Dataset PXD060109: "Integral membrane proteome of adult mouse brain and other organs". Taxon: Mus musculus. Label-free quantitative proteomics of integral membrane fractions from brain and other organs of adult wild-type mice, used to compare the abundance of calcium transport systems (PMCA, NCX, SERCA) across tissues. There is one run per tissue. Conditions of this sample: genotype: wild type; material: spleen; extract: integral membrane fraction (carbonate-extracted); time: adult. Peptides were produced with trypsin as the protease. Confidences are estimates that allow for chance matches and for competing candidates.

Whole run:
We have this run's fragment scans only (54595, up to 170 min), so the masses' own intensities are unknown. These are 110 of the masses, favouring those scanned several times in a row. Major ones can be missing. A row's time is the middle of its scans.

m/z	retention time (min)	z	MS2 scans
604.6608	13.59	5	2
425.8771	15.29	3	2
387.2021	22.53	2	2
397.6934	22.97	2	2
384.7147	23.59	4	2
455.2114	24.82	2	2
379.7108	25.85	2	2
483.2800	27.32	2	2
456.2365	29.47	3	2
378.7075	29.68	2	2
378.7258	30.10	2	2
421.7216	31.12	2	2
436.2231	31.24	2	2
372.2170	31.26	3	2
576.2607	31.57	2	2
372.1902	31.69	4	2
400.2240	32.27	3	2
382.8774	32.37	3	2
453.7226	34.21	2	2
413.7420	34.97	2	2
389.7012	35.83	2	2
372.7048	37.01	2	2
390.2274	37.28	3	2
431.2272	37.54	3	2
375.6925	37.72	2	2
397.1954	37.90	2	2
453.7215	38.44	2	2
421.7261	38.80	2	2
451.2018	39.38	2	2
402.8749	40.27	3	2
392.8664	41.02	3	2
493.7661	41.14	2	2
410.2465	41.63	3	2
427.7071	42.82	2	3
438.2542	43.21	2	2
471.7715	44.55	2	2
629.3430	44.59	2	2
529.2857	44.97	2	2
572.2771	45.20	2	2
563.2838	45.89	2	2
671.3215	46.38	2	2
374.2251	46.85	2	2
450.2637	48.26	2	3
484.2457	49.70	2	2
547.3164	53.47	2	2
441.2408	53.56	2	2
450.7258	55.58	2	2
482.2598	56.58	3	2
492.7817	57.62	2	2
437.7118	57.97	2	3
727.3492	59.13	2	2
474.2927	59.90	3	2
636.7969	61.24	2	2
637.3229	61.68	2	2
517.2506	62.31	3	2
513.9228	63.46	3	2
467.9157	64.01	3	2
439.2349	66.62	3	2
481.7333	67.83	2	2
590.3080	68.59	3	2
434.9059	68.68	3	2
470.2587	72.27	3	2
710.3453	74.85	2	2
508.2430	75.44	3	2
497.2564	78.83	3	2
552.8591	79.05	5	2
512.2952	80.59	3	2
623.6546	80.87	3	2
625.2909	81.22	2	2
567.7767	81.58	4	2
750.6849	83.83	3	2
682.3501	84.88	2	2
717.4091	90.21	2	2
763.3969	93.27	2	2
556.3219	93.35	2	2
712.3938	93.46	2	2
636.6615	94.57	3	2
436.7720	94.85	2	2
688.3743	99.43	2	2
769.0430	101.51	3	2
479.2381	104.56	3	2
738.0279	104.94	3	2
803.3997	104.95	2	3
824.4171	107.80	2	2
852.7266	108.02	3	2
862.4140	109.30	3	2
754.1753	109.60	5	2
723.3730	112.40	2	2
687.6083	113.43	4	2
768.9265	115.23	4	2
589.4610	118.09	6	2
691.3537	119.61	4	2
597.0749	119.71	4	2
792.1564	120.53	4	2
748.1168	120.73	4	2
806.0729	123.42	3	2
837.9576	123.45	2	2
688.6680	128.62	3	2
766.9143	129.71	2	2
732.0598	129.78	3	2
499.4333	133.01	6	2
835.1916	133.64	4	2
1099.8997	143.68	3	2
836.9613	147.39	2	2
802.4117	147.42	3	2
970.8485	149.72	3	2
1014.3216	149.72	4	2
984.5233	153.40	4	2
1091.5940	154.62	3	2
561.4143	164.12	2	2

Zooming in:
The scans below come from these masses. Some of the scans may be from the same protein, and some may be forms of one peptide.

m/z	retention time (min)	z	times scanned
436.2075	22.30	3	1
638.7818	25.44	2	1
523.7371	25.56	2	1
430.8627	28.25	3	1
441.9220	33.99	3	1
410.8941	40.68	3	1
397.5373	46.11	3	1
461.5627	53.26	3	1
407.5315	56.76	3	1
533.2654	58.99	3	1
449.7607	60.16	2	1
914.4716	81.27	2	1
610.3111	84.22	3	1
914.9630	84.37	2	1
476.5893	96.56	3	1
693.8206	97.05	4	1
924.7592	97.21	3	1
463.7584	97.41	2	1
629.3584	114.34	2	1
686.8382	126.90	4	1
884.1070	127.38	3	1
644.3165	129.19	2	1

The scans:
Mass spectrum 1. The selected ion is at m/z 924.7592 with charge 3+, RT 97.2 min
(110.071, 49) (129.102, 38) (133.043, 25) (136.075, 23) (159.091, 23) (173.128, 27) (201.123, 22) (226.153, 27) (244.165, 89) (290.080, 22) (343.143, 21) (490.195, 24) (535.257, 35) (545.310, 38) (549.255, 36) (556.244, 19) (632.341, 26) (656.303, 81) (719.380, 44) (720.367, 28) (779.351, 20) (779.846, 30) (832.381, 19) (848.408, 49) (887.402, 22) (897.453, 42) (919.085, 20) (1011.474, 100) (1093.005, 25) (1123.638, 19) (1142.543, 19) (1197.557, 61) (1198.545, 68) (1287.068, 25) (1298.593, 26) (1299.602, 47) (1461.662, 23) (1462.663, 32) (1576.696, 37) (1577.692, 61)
Fragment ions:
244.165,y2 +PK
545.310,y5 +GPF
632.341,y6 +S
719.380,y7 +S
848.408,y8 +E
1011.474,y9 +Y
1197.557,y10 +W
1298.593,y11 +T
1461.662,y12 +Y
1576.696,y13 +D
201.123,b2 +LS
490.195,b4 +C(+57.02)E
832.381,b7 +VKD
549.255,b9^2+ +QH
656.303,b11^2+ +VD
129.102,y1-18
226.153,y2-18
343.143,b3-18
779.351,b13-18^2+
779.846,b13-17^2+
173.128,a2
919.085,precursor-17^3+
290.080,internal C(+57.02)E
110.071,Imm-H
133.043,Imm-C(cam)
136.075,Imm-Y
159.091,Imm-W
1462.663,y12 iso1
1577.692,y13 iso1
Ranking:
1. LSC(+57.02)EVKDQHVDYTWYESSGPFPK, probability 99%
Protein: CD48 antigen (Cd48, P18181)

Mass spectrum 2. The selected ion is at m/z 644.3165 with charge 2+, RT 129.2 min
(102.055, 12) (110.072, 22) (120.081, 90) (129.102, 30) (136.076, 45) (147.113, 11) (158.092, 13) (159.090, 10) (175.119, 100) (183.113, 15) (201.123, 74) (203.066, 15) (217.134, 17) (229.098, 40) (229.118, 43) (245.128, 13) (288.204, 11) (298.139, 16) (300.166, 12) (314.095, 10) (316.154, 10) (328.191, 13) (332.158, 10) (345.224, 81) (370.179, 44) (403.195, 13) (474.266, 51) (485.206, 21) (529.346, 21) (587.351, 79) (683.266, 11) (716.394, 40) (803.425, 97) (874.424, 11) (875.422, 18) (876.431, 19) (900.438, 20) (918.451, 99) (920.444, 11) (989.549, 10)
Fragment ions:
175.119,y1 +R
288.204,y2 +I
345.224,y3 +G
474.266,y4 +E
587.351,y5 +L
716.394,y6 +E
803.425,y7 +S
918.451,y8 +D
370.179,b3 +C(+39.99)IL
485.206,b4 +D
158.092,y1-17
900.438,y8-18
683.266,b6-18
229.098,a2
201.123,internal LD-28
203.066,internal DS
229.118,internal LD
102.055,Imm-E
Ranking:
1. C(+39.99)ILDSELEGIR, probability 70%
Protein: 2-amino-3-ketobutyrate coenzyme A ligase, mitochondrial (Gcat, O88986), if the peptide is right

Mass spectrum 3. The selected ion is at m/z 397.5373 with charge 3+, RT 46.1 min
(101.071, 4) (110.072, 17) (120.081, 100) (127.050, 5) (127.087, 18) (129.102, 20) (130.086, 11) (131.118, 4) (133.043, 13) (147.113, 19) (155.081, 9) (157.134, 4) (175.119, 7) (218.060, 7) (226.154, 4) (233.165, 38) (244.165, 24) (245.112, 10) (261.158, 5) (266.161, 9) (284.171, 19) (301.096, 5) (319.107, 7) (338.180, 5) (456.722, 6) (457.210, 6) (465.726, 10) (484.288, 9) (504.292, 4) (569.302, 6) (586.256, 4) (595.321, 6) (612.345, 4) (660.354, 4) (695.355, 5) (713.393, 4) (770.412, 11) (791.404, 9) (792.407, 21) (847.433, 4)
Fragment ions:
147.113,y1 +K
284.171,y2 +H
484.288,y4 +SI
612.345,y5 +Q
713.393,y6 +T
770.412,y7 +G
465.726,y8^2+ +C(+57.02)
261.158,b2 +FI
129.102,y1-18
130.086,y1-17
266.161,y2-18
595.321,y5-17
456.722,y8-18^2+
457.210,y8-17^2+
233.165,a2
218.060,internal C(+57.02)G
301.096,internal C(+57.02)GT-18
319.107,internal C(+57.02)GT
338.180,internal SIH
101.071,Imm-Q
110.072,Imm-H
120.081,Imm-F
133.043,Imm-C(cam)
Ranking:
1. FIC(+57.02)GTQSIHK, probability 99%
Protein: 2-amino-3-ketobutyrate coenzyme A ligase, mitochondrial (Gcat, O88986)

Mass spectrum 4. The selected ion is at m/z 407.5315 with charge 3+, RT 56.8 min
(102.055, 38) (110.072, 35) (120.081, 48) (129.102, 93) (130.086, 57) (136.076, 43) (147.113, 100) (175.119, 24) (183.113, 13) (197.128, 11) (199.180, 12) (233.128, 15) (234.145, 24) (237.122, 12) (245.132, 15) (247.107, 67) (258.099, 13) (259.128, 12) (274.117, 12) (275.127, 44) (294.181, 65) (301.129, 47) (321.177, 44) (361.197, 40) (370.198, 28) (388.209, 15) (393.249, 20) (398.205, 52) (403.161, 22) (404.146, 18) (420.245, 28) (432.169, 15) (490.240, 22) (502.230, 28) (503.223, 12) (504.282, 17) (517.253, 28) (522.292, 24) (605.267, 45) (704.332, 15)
Fragment ions:
175.119,y1 +R
361.197,y2 +W
490.240,y3 +E
605.267,y4 +D
704.332,y5 +V
275.127,b2 +HH
388.209,b3 +L
517.253,b4 +E
259.128,b4^2+
370.198,b3-18
102.055,Imm-E
110.072,Imm-H
Ranking:
1. HHLEVDEWR, probability 99%
Protein: RUS family member 1 (Rusf1, Q91W34)

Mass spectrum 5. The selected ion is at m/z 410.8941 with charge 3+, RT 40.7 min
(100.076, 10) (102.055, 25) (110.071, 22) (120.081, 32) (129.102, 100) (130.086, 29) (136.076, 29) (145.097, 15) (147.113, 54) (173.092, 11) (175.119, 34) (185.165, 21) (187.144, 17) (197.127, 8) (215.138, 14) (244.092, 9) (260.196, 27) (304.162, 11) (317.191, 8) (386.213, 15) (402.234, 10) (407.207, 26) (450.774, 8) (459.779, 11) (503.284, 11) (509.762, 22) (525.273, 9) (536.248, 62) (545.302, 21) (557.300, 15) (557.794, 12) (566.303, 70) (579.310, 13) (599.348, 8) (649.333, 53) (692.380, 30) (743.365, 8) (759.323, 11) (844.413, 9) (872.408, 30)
Fragment ions:
147.113,y1 +K
260.196,y2 +L
503.284,y4 +NE
509.762,y8^2+
566.303,y9^2+ +L
599.348,b5
129.102,y1-18
130.086,y1-17
557.300,y9-18^2+
557.794,y9-17^2+
185.165,a2
102.055,Imm-E
Ranking:
1. VLRETENELK, probability 99%
Protein: CD48 antigen (Cd48, P18181)

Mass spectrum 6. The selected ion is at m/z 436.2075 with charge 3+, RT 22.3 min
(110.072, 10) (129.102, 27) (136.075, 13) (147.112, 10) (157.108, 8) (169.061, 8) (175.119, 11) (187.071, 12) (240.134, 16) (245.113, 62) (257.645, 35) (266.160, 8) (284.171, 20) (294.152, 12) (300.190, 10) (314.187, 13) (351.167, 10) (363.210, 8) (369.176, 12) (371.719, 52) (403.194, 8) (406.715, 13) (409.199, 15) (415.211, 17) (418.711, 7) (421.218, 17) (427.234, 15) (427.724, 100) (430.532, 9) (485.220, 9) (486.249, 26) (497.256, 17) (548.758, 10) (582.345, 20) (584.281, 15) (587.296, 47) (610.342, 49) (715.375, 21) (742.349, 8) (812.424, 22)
Fragment ions:
175.119,y1 +R
485.220,y3 +YM(+15.99)
157.108,y1-18
421.218,y3-64
584.281,y4-64
742.349,y6-64
240.134,b2-18
403.194,b7-17^2+
430.532,precursor-17^3+
136.075,Imm-Y
Ranking:
1. KEDKGTYYM(+15.99)R, probability 60%
Protein: CD48 antigen (Cd48, P18181), if the peptide is right

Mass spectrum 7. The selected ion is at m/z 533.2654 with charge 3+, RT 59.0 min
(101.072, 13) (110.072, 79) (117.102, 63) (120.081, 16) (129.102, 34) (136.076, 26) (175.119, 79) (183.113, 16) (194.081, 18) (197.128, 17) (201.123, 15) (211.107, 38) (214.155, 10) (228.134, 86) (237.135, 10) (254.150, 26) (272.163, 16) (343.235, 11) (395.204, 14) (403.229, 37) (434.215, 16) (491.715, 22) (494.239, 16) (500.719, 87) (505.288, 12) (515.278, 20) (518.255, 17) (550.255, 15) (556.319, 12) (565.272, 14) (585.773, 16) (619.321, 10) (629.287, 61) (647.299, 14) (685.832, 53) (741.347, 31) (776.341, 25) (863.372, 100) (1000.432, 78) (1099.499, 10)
Fragment ions:
175.119,y1 +R
403.229,y3 +ID
518.255,y4 +D
647.299,y5 +E
776.341,y6 +E
863.372,y7 +S
1000.432,y8 +H
500.719,y8^2+
1099.499,y9 +V
550.255,y9^2+
585.773,y10^2+ +A
629.287,y11^2+ +S
685.832,y12^2+ +I
228.134,b2 +VQ
491.715,y8-18^2+
741.347,y13-17^2+
211.107,b2-17
183.113,internal IS-18
201.123,internal IS
237.135,internal VH
395.204,internal SAVH
101.072,Imm-Q
110.072,Imm-H
Ranking:
1. VQISAVHSEEDIDR, probability 99%
Protein: 2-amino-3-ketobutyrate coenzyme A ligase, mitochondrial (Gcat, O88986)

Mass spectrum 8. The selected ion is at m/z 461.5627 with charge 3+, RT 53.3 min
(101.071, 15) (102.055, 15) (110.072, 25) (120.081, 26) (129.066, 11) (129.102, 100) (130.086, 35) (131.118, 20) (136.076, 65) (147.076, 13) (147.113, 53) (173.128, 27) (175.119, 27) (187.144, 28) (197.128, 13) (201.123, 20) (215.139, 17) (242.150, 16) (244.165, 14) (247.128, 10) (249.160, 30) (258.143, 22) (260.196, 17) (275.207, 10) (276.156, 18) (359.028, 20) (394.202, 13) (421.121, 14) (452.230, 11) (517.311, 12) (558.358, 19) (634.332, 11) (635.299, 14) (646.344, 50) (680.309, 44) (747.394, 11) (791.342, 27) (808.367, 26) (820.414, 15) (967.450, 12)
Fragment ions:
147.113,y1 +K
275.207,y2 +K
820.414,y7
967.450,y8 +M(+15.99)
635.299,y11^2+ +SSQ
201.123,b2 +LS
129.102,y1-18
130.086,y1-17
173.128,a2
101.071,Imm-Q
Ranking:
1. LSSQM(+15.99)ADDMLKK, probability 85%
Protein: 2-amino-3-ketobutyrate coenzyme A ligase, mitochondrial (Gcat, O88986)

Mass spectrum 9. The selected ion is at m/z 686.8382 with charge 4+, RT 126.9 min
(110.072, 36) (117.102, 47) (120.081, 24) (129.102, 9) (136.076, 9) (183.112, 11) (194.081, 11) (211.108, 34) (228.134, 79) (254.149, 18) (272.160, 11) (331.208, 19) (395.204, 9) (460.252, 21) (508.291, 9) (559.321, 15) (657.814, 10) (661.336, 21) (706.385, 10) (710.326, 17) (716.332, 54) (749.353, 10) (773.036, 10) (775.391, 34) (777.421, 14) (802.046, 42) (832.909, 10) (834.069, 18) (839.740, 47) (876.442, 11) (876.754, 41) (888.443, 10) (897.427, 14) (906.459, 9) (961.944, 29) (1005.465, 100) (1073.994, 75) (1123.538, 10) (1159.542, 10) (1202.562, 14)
Relative to scan 7, this peptide measures about 1146.55 Da heavier. Shared peaks include scan 7's b2. Moved by the same mass, divided by the ion's charge: that scan's y8^2+ to 1073.994 (y18^2+ here), y9^2+ to 1123.538 (y19^2+ here), y11^2+ to 1202.562 (y21^2+ here).
Fragment ions:
331.208,y3 +VGR
460.252,y4 +E
559.321,y5 +V
706.385,y6 +F
777.421,y7 +A
906.459,y8 +E
661.336,y11^2+ +RC(+57.02)V
775.391,y13^2+ +ID
832.909,y14^2+ +D
897.427,y15^2+ +E
961.944,y16^2+ +E
1005.465,y17^2+ +S
1073.994,y18^2+ +H
716.332,y18^3+
1123.538,y19^2+ +V
749.353,y19^3+
773.036,y20^3+ +A
1202.562,y21^2+ +S
802.046,y21^3+
839.740,y22^3+ +I
228.134,b2 +VQ
211.108,b2-17
254.149,internal ISA-18
272.160,internal ISA
395.204,internal SAVH
110.072,Imm-H
120.081,Imm-F
Ranking:
1. VQISAVHSEEDIDRC(+57.02)VEAFVEVGR, probability 99%
Protein: 2-amino-3-ketobutyrate coenzyme A ligase, mitochondrial (Gcat, O88986)

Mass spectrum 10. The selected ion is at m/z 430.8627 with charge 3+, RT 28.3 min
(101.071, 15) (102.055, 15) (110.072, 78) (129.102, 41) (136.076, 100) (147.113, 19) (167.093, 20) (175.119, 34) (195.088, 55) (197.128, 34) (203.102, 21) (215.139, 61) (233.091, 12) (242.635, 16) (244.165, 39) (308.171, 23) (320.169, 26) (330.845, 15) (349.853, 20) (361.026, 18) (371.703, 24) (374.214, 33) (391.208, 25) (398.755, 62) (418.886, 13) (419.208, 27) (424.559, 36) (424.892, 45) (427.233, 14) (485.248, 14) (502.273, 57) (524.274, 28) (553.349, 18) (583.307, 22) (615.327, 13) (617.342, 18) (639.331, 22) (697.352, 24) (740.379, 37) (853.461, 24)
Fragment ions: none
Ranking: no peptide assigned

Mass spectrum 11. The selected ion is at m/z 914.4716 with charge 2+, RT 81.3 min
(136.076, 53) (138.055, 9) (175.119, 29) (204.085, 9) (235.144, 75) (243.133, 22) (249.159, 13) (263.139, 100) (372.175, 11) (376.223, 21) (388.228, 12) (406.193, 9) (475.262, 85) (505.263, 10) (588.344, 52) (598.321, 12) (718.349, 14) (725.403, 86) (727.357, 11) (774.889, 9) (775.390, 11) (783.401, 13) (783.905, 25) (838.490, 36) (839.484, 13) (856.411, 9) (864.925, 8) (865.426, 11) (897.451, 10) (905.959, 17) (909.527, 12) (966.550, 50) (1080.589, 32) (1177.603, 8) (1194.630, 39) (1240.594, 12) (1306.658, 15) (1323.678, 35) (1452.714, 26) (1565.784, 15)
Fragment ions:
175.119,y1 +R
388.228,y3 +NV
475.262,y4 +S
588.344,y5 +I
725.403,y6 +H
838.490,y7 +L
909.527,y8 +A
966.550,y9 +G
1080.589,y10 +N
1194.630,y11 +N
1323.678,y12 +E
1452.714,y13 +E
1565.784,y14 +L
783.401,y14^2+
864.925,y15^2+ +Y
263.139,b2 +VY
376.223,b3 +L
505.263,b4 +E
1240.594,b11
1177.603,y11-17
1306.658,y12-17
718.349,y13-17^2+
774.889,y14-17^2+
856.411,y15-17^2+
235.144,a2
905.959,precursor-17^2+
243.133,internal LE
372.175,internal LEE
406.193,internal YLE
136.076,Imm-Y
775.390,y14-17^2+ iso1
865.426,y15^2+ iso1
Ranking:
1. VYLEENNGALHISNVR, probability 99%
Protein: CD48 antigen (Cd48, P18181)

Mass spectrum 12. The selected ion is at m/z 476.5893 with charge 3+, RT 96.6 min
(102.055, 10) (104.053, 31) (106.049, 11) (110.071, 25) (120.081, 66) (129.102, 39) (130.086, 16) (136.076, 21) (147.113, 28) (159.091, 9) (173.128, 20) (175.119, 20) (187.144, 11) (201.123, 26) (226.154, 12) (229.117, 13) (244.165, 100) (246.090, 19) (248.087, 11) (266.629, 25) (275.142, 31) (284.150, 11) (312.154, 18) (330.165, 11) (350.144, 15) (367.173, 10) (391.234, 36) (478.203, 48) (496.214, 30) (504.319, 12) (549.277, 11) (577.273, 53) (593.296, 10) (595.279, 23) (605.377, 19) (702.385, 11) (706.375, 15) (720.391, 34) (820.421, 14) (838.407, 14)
Fragment ions:
147.113,y1 +K
244.165,y2 +P
391.234,y3 +F
504.319,y4 +L
720.391,y6 +DT
496.214,b4
595.279,b5 +V
129.102,y1-18
130.086,y1-17
226.154,y2-18
702.385,y6-18
350.144,b3-18
478.203,b4-18
577.273,b5-18
102.055,a1
201.123,internal LD-28
229.117,internal LD
312.154,internal LDT-18
330.165,internal LDT
367.173,internal THQ
110.071,Imm-H
120.081,Imm-F
Ranking:
1. ETHQVLDTLFPK, probability 99%
Protein: RUS family member 1 (Rusf1, Q91W34)

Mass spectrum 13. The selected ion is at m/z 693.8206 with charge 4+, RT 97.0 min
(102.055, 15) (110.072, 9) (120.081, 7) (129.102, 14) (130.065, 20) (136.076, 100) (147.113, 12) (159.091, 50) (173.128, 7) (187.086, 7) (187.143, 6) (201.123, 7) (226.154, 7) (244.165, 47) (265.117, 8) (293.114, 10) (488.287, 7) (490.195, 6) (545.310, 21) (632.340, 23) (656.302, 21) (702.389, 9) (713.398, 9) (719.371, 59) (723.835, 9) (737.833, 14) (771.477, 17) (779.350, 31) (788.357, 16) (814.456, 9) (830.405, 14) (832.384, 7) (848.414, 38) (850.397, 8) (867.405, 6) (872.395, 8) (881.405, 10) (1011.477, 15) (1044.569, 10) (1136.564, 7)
Same neutral mass as scan 1, in a different charge state and at about the same time. The peaks in common include scan 1's b7, b11^2+, y2, y5, y6, y7, y8 and y9.
Fragment ions:
147.113,y1 +K
244.165,y2 +P
488.287,y4 +PF
545.310,y5 +G
632.340,y6 +S
719.371,y7 +S
848.414,y8 +E
1011.477,y9 +Y
201.123,b2 +LS
490.195,b4 +C(+57.02)E
832.384,b7 +VKD
656.302,b11^2+
737.833,b12^2+ +Y
788.357,b13^2+ +T
881.405,b14^2+ +W
129.102,y1-18
226.154,y2-18
830.405,y8-18
779.350,b13-18^2+
872.395,b14-18^2+
173.128,a2
265.117,internal YT
293.114,internal YE
102.055,Imm-E
110.072,Imm-H
120.081,Imm-F
136.076,Imm-Y
159.091,Imm-W
Ranking:
1. LSC(+57.02)EVKDQHVDYTWYESSGPFPK, probability 99%
Protein: CD48 antigen (Cd48, P18181)

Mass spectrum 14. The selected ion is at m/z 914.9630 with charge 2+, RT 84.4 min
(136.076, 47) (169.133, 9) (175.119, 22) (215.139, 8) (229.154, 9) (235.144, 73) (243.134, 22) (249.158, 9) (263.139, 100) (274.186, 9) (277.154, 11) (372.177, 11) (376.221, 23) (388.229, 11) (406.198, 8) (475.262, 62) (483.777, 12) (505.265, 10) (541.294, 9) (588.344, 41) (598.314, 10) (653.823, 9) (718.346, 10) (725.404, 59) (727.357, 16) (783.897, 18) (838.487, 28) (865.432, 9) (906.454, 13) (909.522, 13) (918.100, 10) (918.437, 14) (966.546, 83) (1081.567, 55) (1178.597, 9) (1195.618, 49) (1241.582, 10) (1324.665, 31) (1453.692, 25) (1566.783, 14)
Fragment ions:
175.119,y1 +R
274.186,y2 +V
388.229,y3 +N
475.262,y4 +S
588.344,y5 +I
725.404,y6 +H
838.487,y7 +L
909.522,y8 +A
966.546,y9 +G
483.777,y9^2+
1081.567,y10 +D
541.294,y10^2+
1195.618,y11 +N
598.314,y11^2+
1324.665,y12 +E
1453.692,y13 +E
727.357,y13^2+
1566.783,y14 +L
783.897,y14^2+
865.432,y15^2+ +Y
263.139,b2 +VY
376.221,b3 +L
505.265,b4 +E
1241.582,b11
1178.597,y11-17
653.823,y12-18^2+
718.346,y13-18^2+
235.144,a2
906.454,precursor-17^2+
215.139,internal LE-28
243.134,internal LE
249.158,internal YL-28
277.154,internal YL
372.177,internal LEE
406.198,internal YLE
136.076,Imm-Y
Ranking:
1. VYLEENDGALHISNVR, probability 99%
Protein: CD48 antigen (Cd48, P18181) (or a close relative)

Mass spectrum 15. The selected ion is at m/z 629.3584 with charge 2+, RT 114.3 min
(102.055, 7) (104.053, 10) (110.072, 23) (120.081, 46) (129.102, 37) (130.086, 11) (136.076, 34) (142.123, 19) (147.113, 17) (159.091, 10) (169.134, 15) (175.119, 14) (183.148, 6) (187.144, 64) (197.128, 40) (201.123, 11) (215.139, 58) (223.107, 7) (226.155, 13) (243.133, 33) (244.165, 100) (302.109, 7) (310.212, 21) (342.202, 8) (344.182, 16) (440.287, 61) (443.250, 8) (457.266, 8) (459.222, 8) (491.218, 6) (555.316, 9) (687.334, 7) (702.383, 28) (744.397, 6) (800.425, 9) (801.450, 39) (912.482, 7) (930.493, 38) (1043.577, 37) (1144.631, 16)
Fragment ions:
147.113,y1 +K
244.165,y2 +P
440.287,y4 +PV
555.316,y5 +D
702.383,y6 +F
801.450,y7 +V
930.493,y8 +E
1043.577,y9 +L
1144.631,y10 +T
215.139,b2 +IT
457.266,b4 +LE
129.102,y1-18
130.086,y1-17
226.155,y2-18
912.482,y8-18
197.128,b2-18
310.212,b3-18
800.425,b7-18
187.144,a2
243.133,internal LE
342.202,internal LEV
344.182,internal TLE
443.250,internal TLEV
459.222,internal VFDP
102.055,Imm-E
120.081,Imm-F
Ranking:
1. ITLEVFDPVPK, probability 99%
Protein: CD48 antigen (Cd48, P18181)

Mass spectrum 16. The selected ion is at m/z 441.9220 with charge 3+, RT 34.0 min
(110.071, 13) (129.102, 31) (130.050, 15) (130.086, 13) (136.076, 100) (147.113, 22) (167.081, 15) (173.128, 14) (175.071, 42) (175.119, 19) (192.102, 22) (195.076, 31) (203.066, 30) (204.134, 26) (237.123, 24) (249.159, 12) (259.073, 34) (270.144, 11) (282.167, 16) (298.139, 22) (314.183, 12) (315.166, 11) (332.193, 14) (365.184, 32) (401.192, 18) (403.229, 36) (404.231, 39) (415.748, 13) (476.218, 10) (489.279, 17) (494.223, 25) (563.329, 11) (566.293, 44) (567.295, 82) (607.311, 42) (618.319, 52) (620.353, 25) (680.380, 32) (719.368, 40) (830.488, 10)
Fragment ions:
175.119,y1 +R
563.329,y4 +PYK
282.167,y4^2+
620.353,y5 +G
830.488,y7 +PL
415.748,y7^2+
404.231,y10^3+ +HKD
110.071,Imm-H
136.076,Imm-Y
Ranking:
1. IHKDPLGPYKR, probability 90%
Protein: CD48 antigen (Cd48, P18181)

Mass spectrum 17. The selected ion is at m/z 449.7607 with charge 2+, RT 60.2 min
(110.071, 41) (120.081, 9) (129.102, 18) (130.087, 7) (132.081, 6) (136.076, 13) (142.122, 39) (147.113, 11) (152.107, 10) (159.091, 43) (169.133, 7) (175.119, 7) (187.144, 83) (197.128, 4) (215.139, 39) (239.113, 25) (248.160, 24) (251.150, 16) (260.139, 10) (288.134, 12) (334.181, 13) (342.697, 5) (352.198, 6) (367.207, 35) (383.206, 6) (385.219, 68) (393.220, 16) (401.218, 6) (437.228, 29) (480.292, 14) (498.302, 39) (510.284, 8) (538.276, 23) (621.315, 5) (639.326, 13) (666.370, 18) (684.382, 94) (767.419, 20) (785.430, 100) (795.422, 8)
Fragment ions:
147.113,y1 +K
248.160,y2 +T
385.219,y3 +H
498.302,y4 +L
684.382,y5 +W
342.697,y5^2+
785.430,y6 +T
393.220,y6^2+
215.139,b2 +IT
401.218,b3 +W
129.102,y1-18
130.087,y1-17
367.207,y3-18
480.292,y4-18
666.370,y5-18
334.181,y5-17^2+
767.419,y6-18
197.128,b2-18
383.206,b3-18
187.144,a2
239.113,internal HT
251.150,internal LH
260.139,internal TW-28
288.134,internal TW
352.198,internal LHT
437.228,internal WLH
538.276,internal TWLH
110.071,Imm-H
159.091,Imm-W
Ranking:
1. ITWLHTK, probability 99%
Protein: CD48 antigen (Cd48, P18181)

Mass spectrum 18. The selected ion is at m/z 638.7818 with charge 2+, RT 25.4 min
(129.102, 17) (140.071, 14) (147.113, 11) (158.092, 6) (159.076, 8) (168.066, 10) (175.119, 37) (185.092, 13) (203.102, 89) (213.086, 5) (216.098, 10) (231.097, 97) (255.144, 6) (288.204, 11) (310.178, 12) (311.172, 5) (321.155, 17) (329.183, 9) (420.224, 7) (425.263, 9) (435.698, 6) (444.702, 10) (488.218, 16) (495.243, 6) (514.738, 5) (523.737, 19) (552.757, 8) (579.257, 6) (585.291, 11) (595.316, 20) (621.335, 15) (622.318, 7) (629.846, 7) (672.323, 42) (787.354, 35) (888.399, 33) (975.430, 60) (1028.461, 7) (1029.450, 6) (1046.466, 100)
Fragment ions:
175.119,y1 +R
288.204,y2 +L
425.263,y3 +H
585.291,y4 +C(+57.02)
672.323,y5 +S
787.354,y6 +D
888.399,y7 +T
444.702,y7^2+
975.430,y8 +S
488.218,y8^2+
1046.466,y9 +A
523.737,y9^2+
231.097,b2 +TE
158.092,y1-17
435.698,y7-18^2+
1028.461,y9-18
1029.450,y9-17
579.257,y10-18^2+
213.086,b2-18
203.102,a2
159.076,internal AS
Ranking:
1. TEASTDSC(+57.02)HLR, probability 99%
Protein: CD48 antigen (Cd48, P18181)

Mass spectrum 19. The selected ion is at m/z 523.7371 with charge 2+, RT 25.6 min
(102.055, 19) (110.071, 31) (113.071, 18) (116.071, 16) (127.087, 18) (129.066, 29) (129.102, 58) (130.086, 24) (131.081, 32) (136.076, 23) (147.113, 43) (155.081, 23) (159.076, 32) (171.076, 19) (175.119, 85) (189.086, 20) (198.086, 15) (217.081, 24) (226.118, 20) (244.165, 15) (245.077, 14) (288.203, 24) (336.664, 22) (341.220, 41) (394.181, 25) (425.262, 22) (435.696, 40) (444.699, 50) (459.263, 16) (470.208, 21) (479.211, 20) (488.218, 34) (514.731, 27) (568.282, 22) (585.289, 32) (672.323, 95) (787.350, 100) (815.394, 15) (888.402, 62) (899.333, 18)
Compared with scan 18, this peptide measures about 230.09 Da lighter. Recurring here: scan 18's y2, y3, y4, y5, y6, y7, y7^2+ and y8^2+.
Fragment ions:
175.119,y1 +R
288.203,y2 +L
425.262,y3 +H
585.289,y4 +C(+57.02)
672.323,y5 +S
336.664,y5^2+
787.350,y6 +D
394.181,y6^2+
888.402,y7 +T
444.699,y7^2+
488.218,y8^2+ +S
159.076,b2 +AS
435.696,y7-18^2+
479.211,y8-18^2+
131.081,a2
514.731,precursor-18^2+
171.076,internal ST-18
189.086,internal ST
217.081,internal TD
110.071,Imm-H
Ranking:
1. ASTDSC(+57.02)HLR, probability 99%
Protein: CD48 antigen (Cd48, P18181)

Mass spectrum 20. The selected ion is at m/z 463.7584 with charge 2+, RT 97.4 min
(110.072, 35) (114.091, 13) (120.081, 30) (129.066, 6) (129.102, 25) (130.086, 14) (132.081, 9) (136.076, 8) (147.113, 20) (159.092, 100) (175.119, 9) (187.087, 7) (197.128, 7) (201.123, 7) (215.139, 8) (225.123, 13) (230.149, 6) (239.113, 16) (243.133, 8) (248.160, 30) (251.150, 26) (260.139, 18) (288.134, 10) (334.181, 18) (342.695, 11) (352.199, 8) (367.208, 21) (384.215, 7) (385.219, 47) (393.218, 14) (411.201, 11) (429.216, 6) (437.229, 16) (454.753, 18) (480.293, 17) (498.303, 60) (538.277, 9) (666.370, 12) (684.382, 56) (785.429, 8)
Fragment ions: none
Ranking: unknown

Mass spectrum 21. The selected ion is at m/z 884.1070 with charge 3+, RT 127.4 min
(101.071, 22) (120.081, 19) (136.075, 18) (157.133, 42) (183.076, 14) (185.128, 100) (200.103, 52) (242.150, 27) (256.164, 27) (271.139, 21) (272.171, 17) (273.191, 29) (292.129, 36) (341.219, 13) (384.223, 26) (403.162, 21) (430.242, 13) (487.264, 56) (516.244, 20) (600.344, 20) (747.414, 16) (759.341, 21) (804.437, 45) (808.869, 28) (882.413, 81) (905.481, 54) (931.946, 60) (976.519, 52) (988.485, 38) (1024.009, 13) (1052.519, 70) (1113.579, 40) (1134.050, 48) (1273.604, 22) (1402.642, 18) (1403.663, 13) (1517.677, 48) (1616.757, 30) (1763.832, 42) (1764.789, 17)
Fragment ions:
430.242,y4
487.264,y5 +G
600.344,y6 +L
747.414,y7 +F
804.437,y8 +G
905.481,y9 +T
976.519,y10 +A
1113.579,y11 +H
1273.604,y12 +C(+57.02)
1402.642,y13 +E
1517.677,y14 +D
759.341,y14^2+
1616.757,y15 +V
808.869,y15^2+
1763.832,y16 +F
882.413,y16^2+
931.946,y17^2+ +V
988.485,y18^2+ +L
1024.009,y19^2+ +A
1052.519,y20^2+ +G
1134.050,y21^2+ +Y
185.128,b2 +LA
256.164,b3 +A
384.223,b4 +Q
157.133,a2
200.103,internal AQ
242.150,internal GAL
271.139,internal AAQ
292.129,internal QY
341.219,internal GALV
101.071,Imm-Q
120.081,Imm-F
136.075,Imm-Y
Ranking:
1. LAAQYGALVFVDEC(+57.02)HATGFLGPTGR, probability 99%
Protein: 2-amino-3-ketobutyrate coenzyme A ligase, mitochondrial (Gcat, O88986)

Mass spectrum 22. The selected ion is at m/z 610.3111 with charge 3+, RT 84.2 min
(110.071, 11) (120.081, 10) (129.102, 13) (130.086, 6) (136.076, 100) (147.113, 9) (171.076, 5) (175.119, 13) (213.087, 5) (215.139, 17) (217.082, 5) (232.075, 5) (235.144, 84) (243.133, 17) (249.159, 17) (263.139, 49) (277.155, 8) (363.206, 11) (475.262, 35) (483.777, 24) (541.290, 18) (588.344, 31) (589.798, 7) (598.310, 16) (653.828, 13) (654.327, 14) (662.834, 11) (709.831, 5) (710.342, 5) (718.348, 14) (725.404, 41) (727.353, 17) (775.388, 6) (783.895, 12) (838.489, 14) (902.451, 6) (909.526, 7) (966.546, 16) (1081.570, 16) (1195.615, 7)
The same neutral mass as scan 14, in a different charge state and at about the same time. The peaks in common include that scan's y9, y9^2+, y10, y10^2+, y11, y11^2+, y13^2+ and y14^2+.
Fragment ions:
175.119,y1 +R
475.262,y4 +SNV
588.344,y5 +I
725.404,y6 +H
363.206,y6^2+
838.489,y7 +L
909.526,y8 +A
966.546,y9 +G
483.777,y9^2+
1081.570,y10 +D
541.290,y10^2+
1195.615,y11 +N
598.310,y11^2+
662.834,y12^2+ +E
727.353,y13^2+ +E
783.895,y14^2+ +L
263.139,b2 +VY
589.798,y11-17^2+
653.828,y12-18^2+
718.348,y13-18^2+
775.388,y14-17^2+
235.144,a2
215.139,internal LE-28
243.133,internal LE
249.159,internal YL-28
277.155,internal YL
110.071,Imm-H
136.076,Imm-Y
654.327,y12-18^2+ iso1
Ranking:
1. VYLEENDGALHISNVR, probability 99%
Protein: CD48 antigen (Cd48, P18181) (or a close relative)

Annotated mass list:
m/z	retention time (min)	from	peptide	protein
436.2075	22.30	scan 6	KEDKGTYYM(+15.99)R (uncertain)	Cd48, if the peptide is right
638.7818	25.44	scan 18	TEASTDSC(+57.02)HLR	Cd48
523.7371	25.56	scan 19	ASTDSC(+57.02)HLR	Cd48
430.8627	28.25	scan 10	unassigned	-
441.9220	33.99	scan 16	IHKDPLGPYKR	Cd48
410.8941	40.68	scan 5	VLRETENELK	Cd48
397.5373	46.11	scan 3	FIC(+57.02)GTQSIHK	Gcat
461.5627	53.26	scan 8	LSSQM(+15.99)ADDMLKK	Gcat
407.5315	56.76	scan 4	HHLEVDEWR	Rusf1
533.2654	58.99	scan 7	VQISAVHSEEDIDR	Gcat
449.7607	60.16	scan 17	ITWLHTK	Cd48
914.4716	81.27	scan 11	VYLEENNGALHISNVR	Cd48
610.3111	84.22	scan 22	VYLEENDGALHISNVR	Cd48 (or a close relative)
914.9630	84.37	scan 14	VYLEENDGALHISNVR	Cd48 (or a close relative)
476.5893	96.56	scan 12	ETHQVLDTLFPK	Rusf1
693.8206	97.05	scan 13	LSC(+57.02)EVKDQHVDYTWYESSGPFPK	Cd48
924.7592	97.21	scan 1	LSC(+57.02)EVKDQHVDYTWYESSGPFPK	Cd48
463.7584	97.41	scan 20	unassigned	-
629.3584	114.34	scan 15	ITLEVFDPVPK	Cd48
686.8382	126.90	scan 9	VQISAVHSEEDIDRC(+57.02)VEAFVEVGR	Gcat
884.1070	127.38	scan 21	LAAQYGALVFVDEC(+57.02)HATGFLGPTGR	Gcat
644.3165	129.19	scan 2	C(+39.99)ILDSELEGIR (uncertain)	Gcat, if the peptide is right

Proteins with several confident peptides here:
- Scans 1, 5, 11, 13, 14, 15, 16, 17, 18, 19 and 22: 9 peptides of CD48 antigen (Cd48, P18181). These scans cover residues 43-60, 84-99, 110-130 and 138-171 of its 240 residues. 1 of the peptides could also come from a close relative. Scan 6 may belong here too.
- Scans 3, 7, 8, 9 and 21: 5 peptides of 2-amino-3-ketobutyrate coenzyme A ligase, mitochondrial (Gcat, O88986). These scans cover residues 101-110, 217-241, 355-366 and 387-410 of its 416 residues. Scan 2 may belong here too.
- Scans 4 and 12: 2 peptides of RUS family member 1 (Rusf1, Q91W34). These scans cover residues 420-431 and 446-454 of its 466 residues.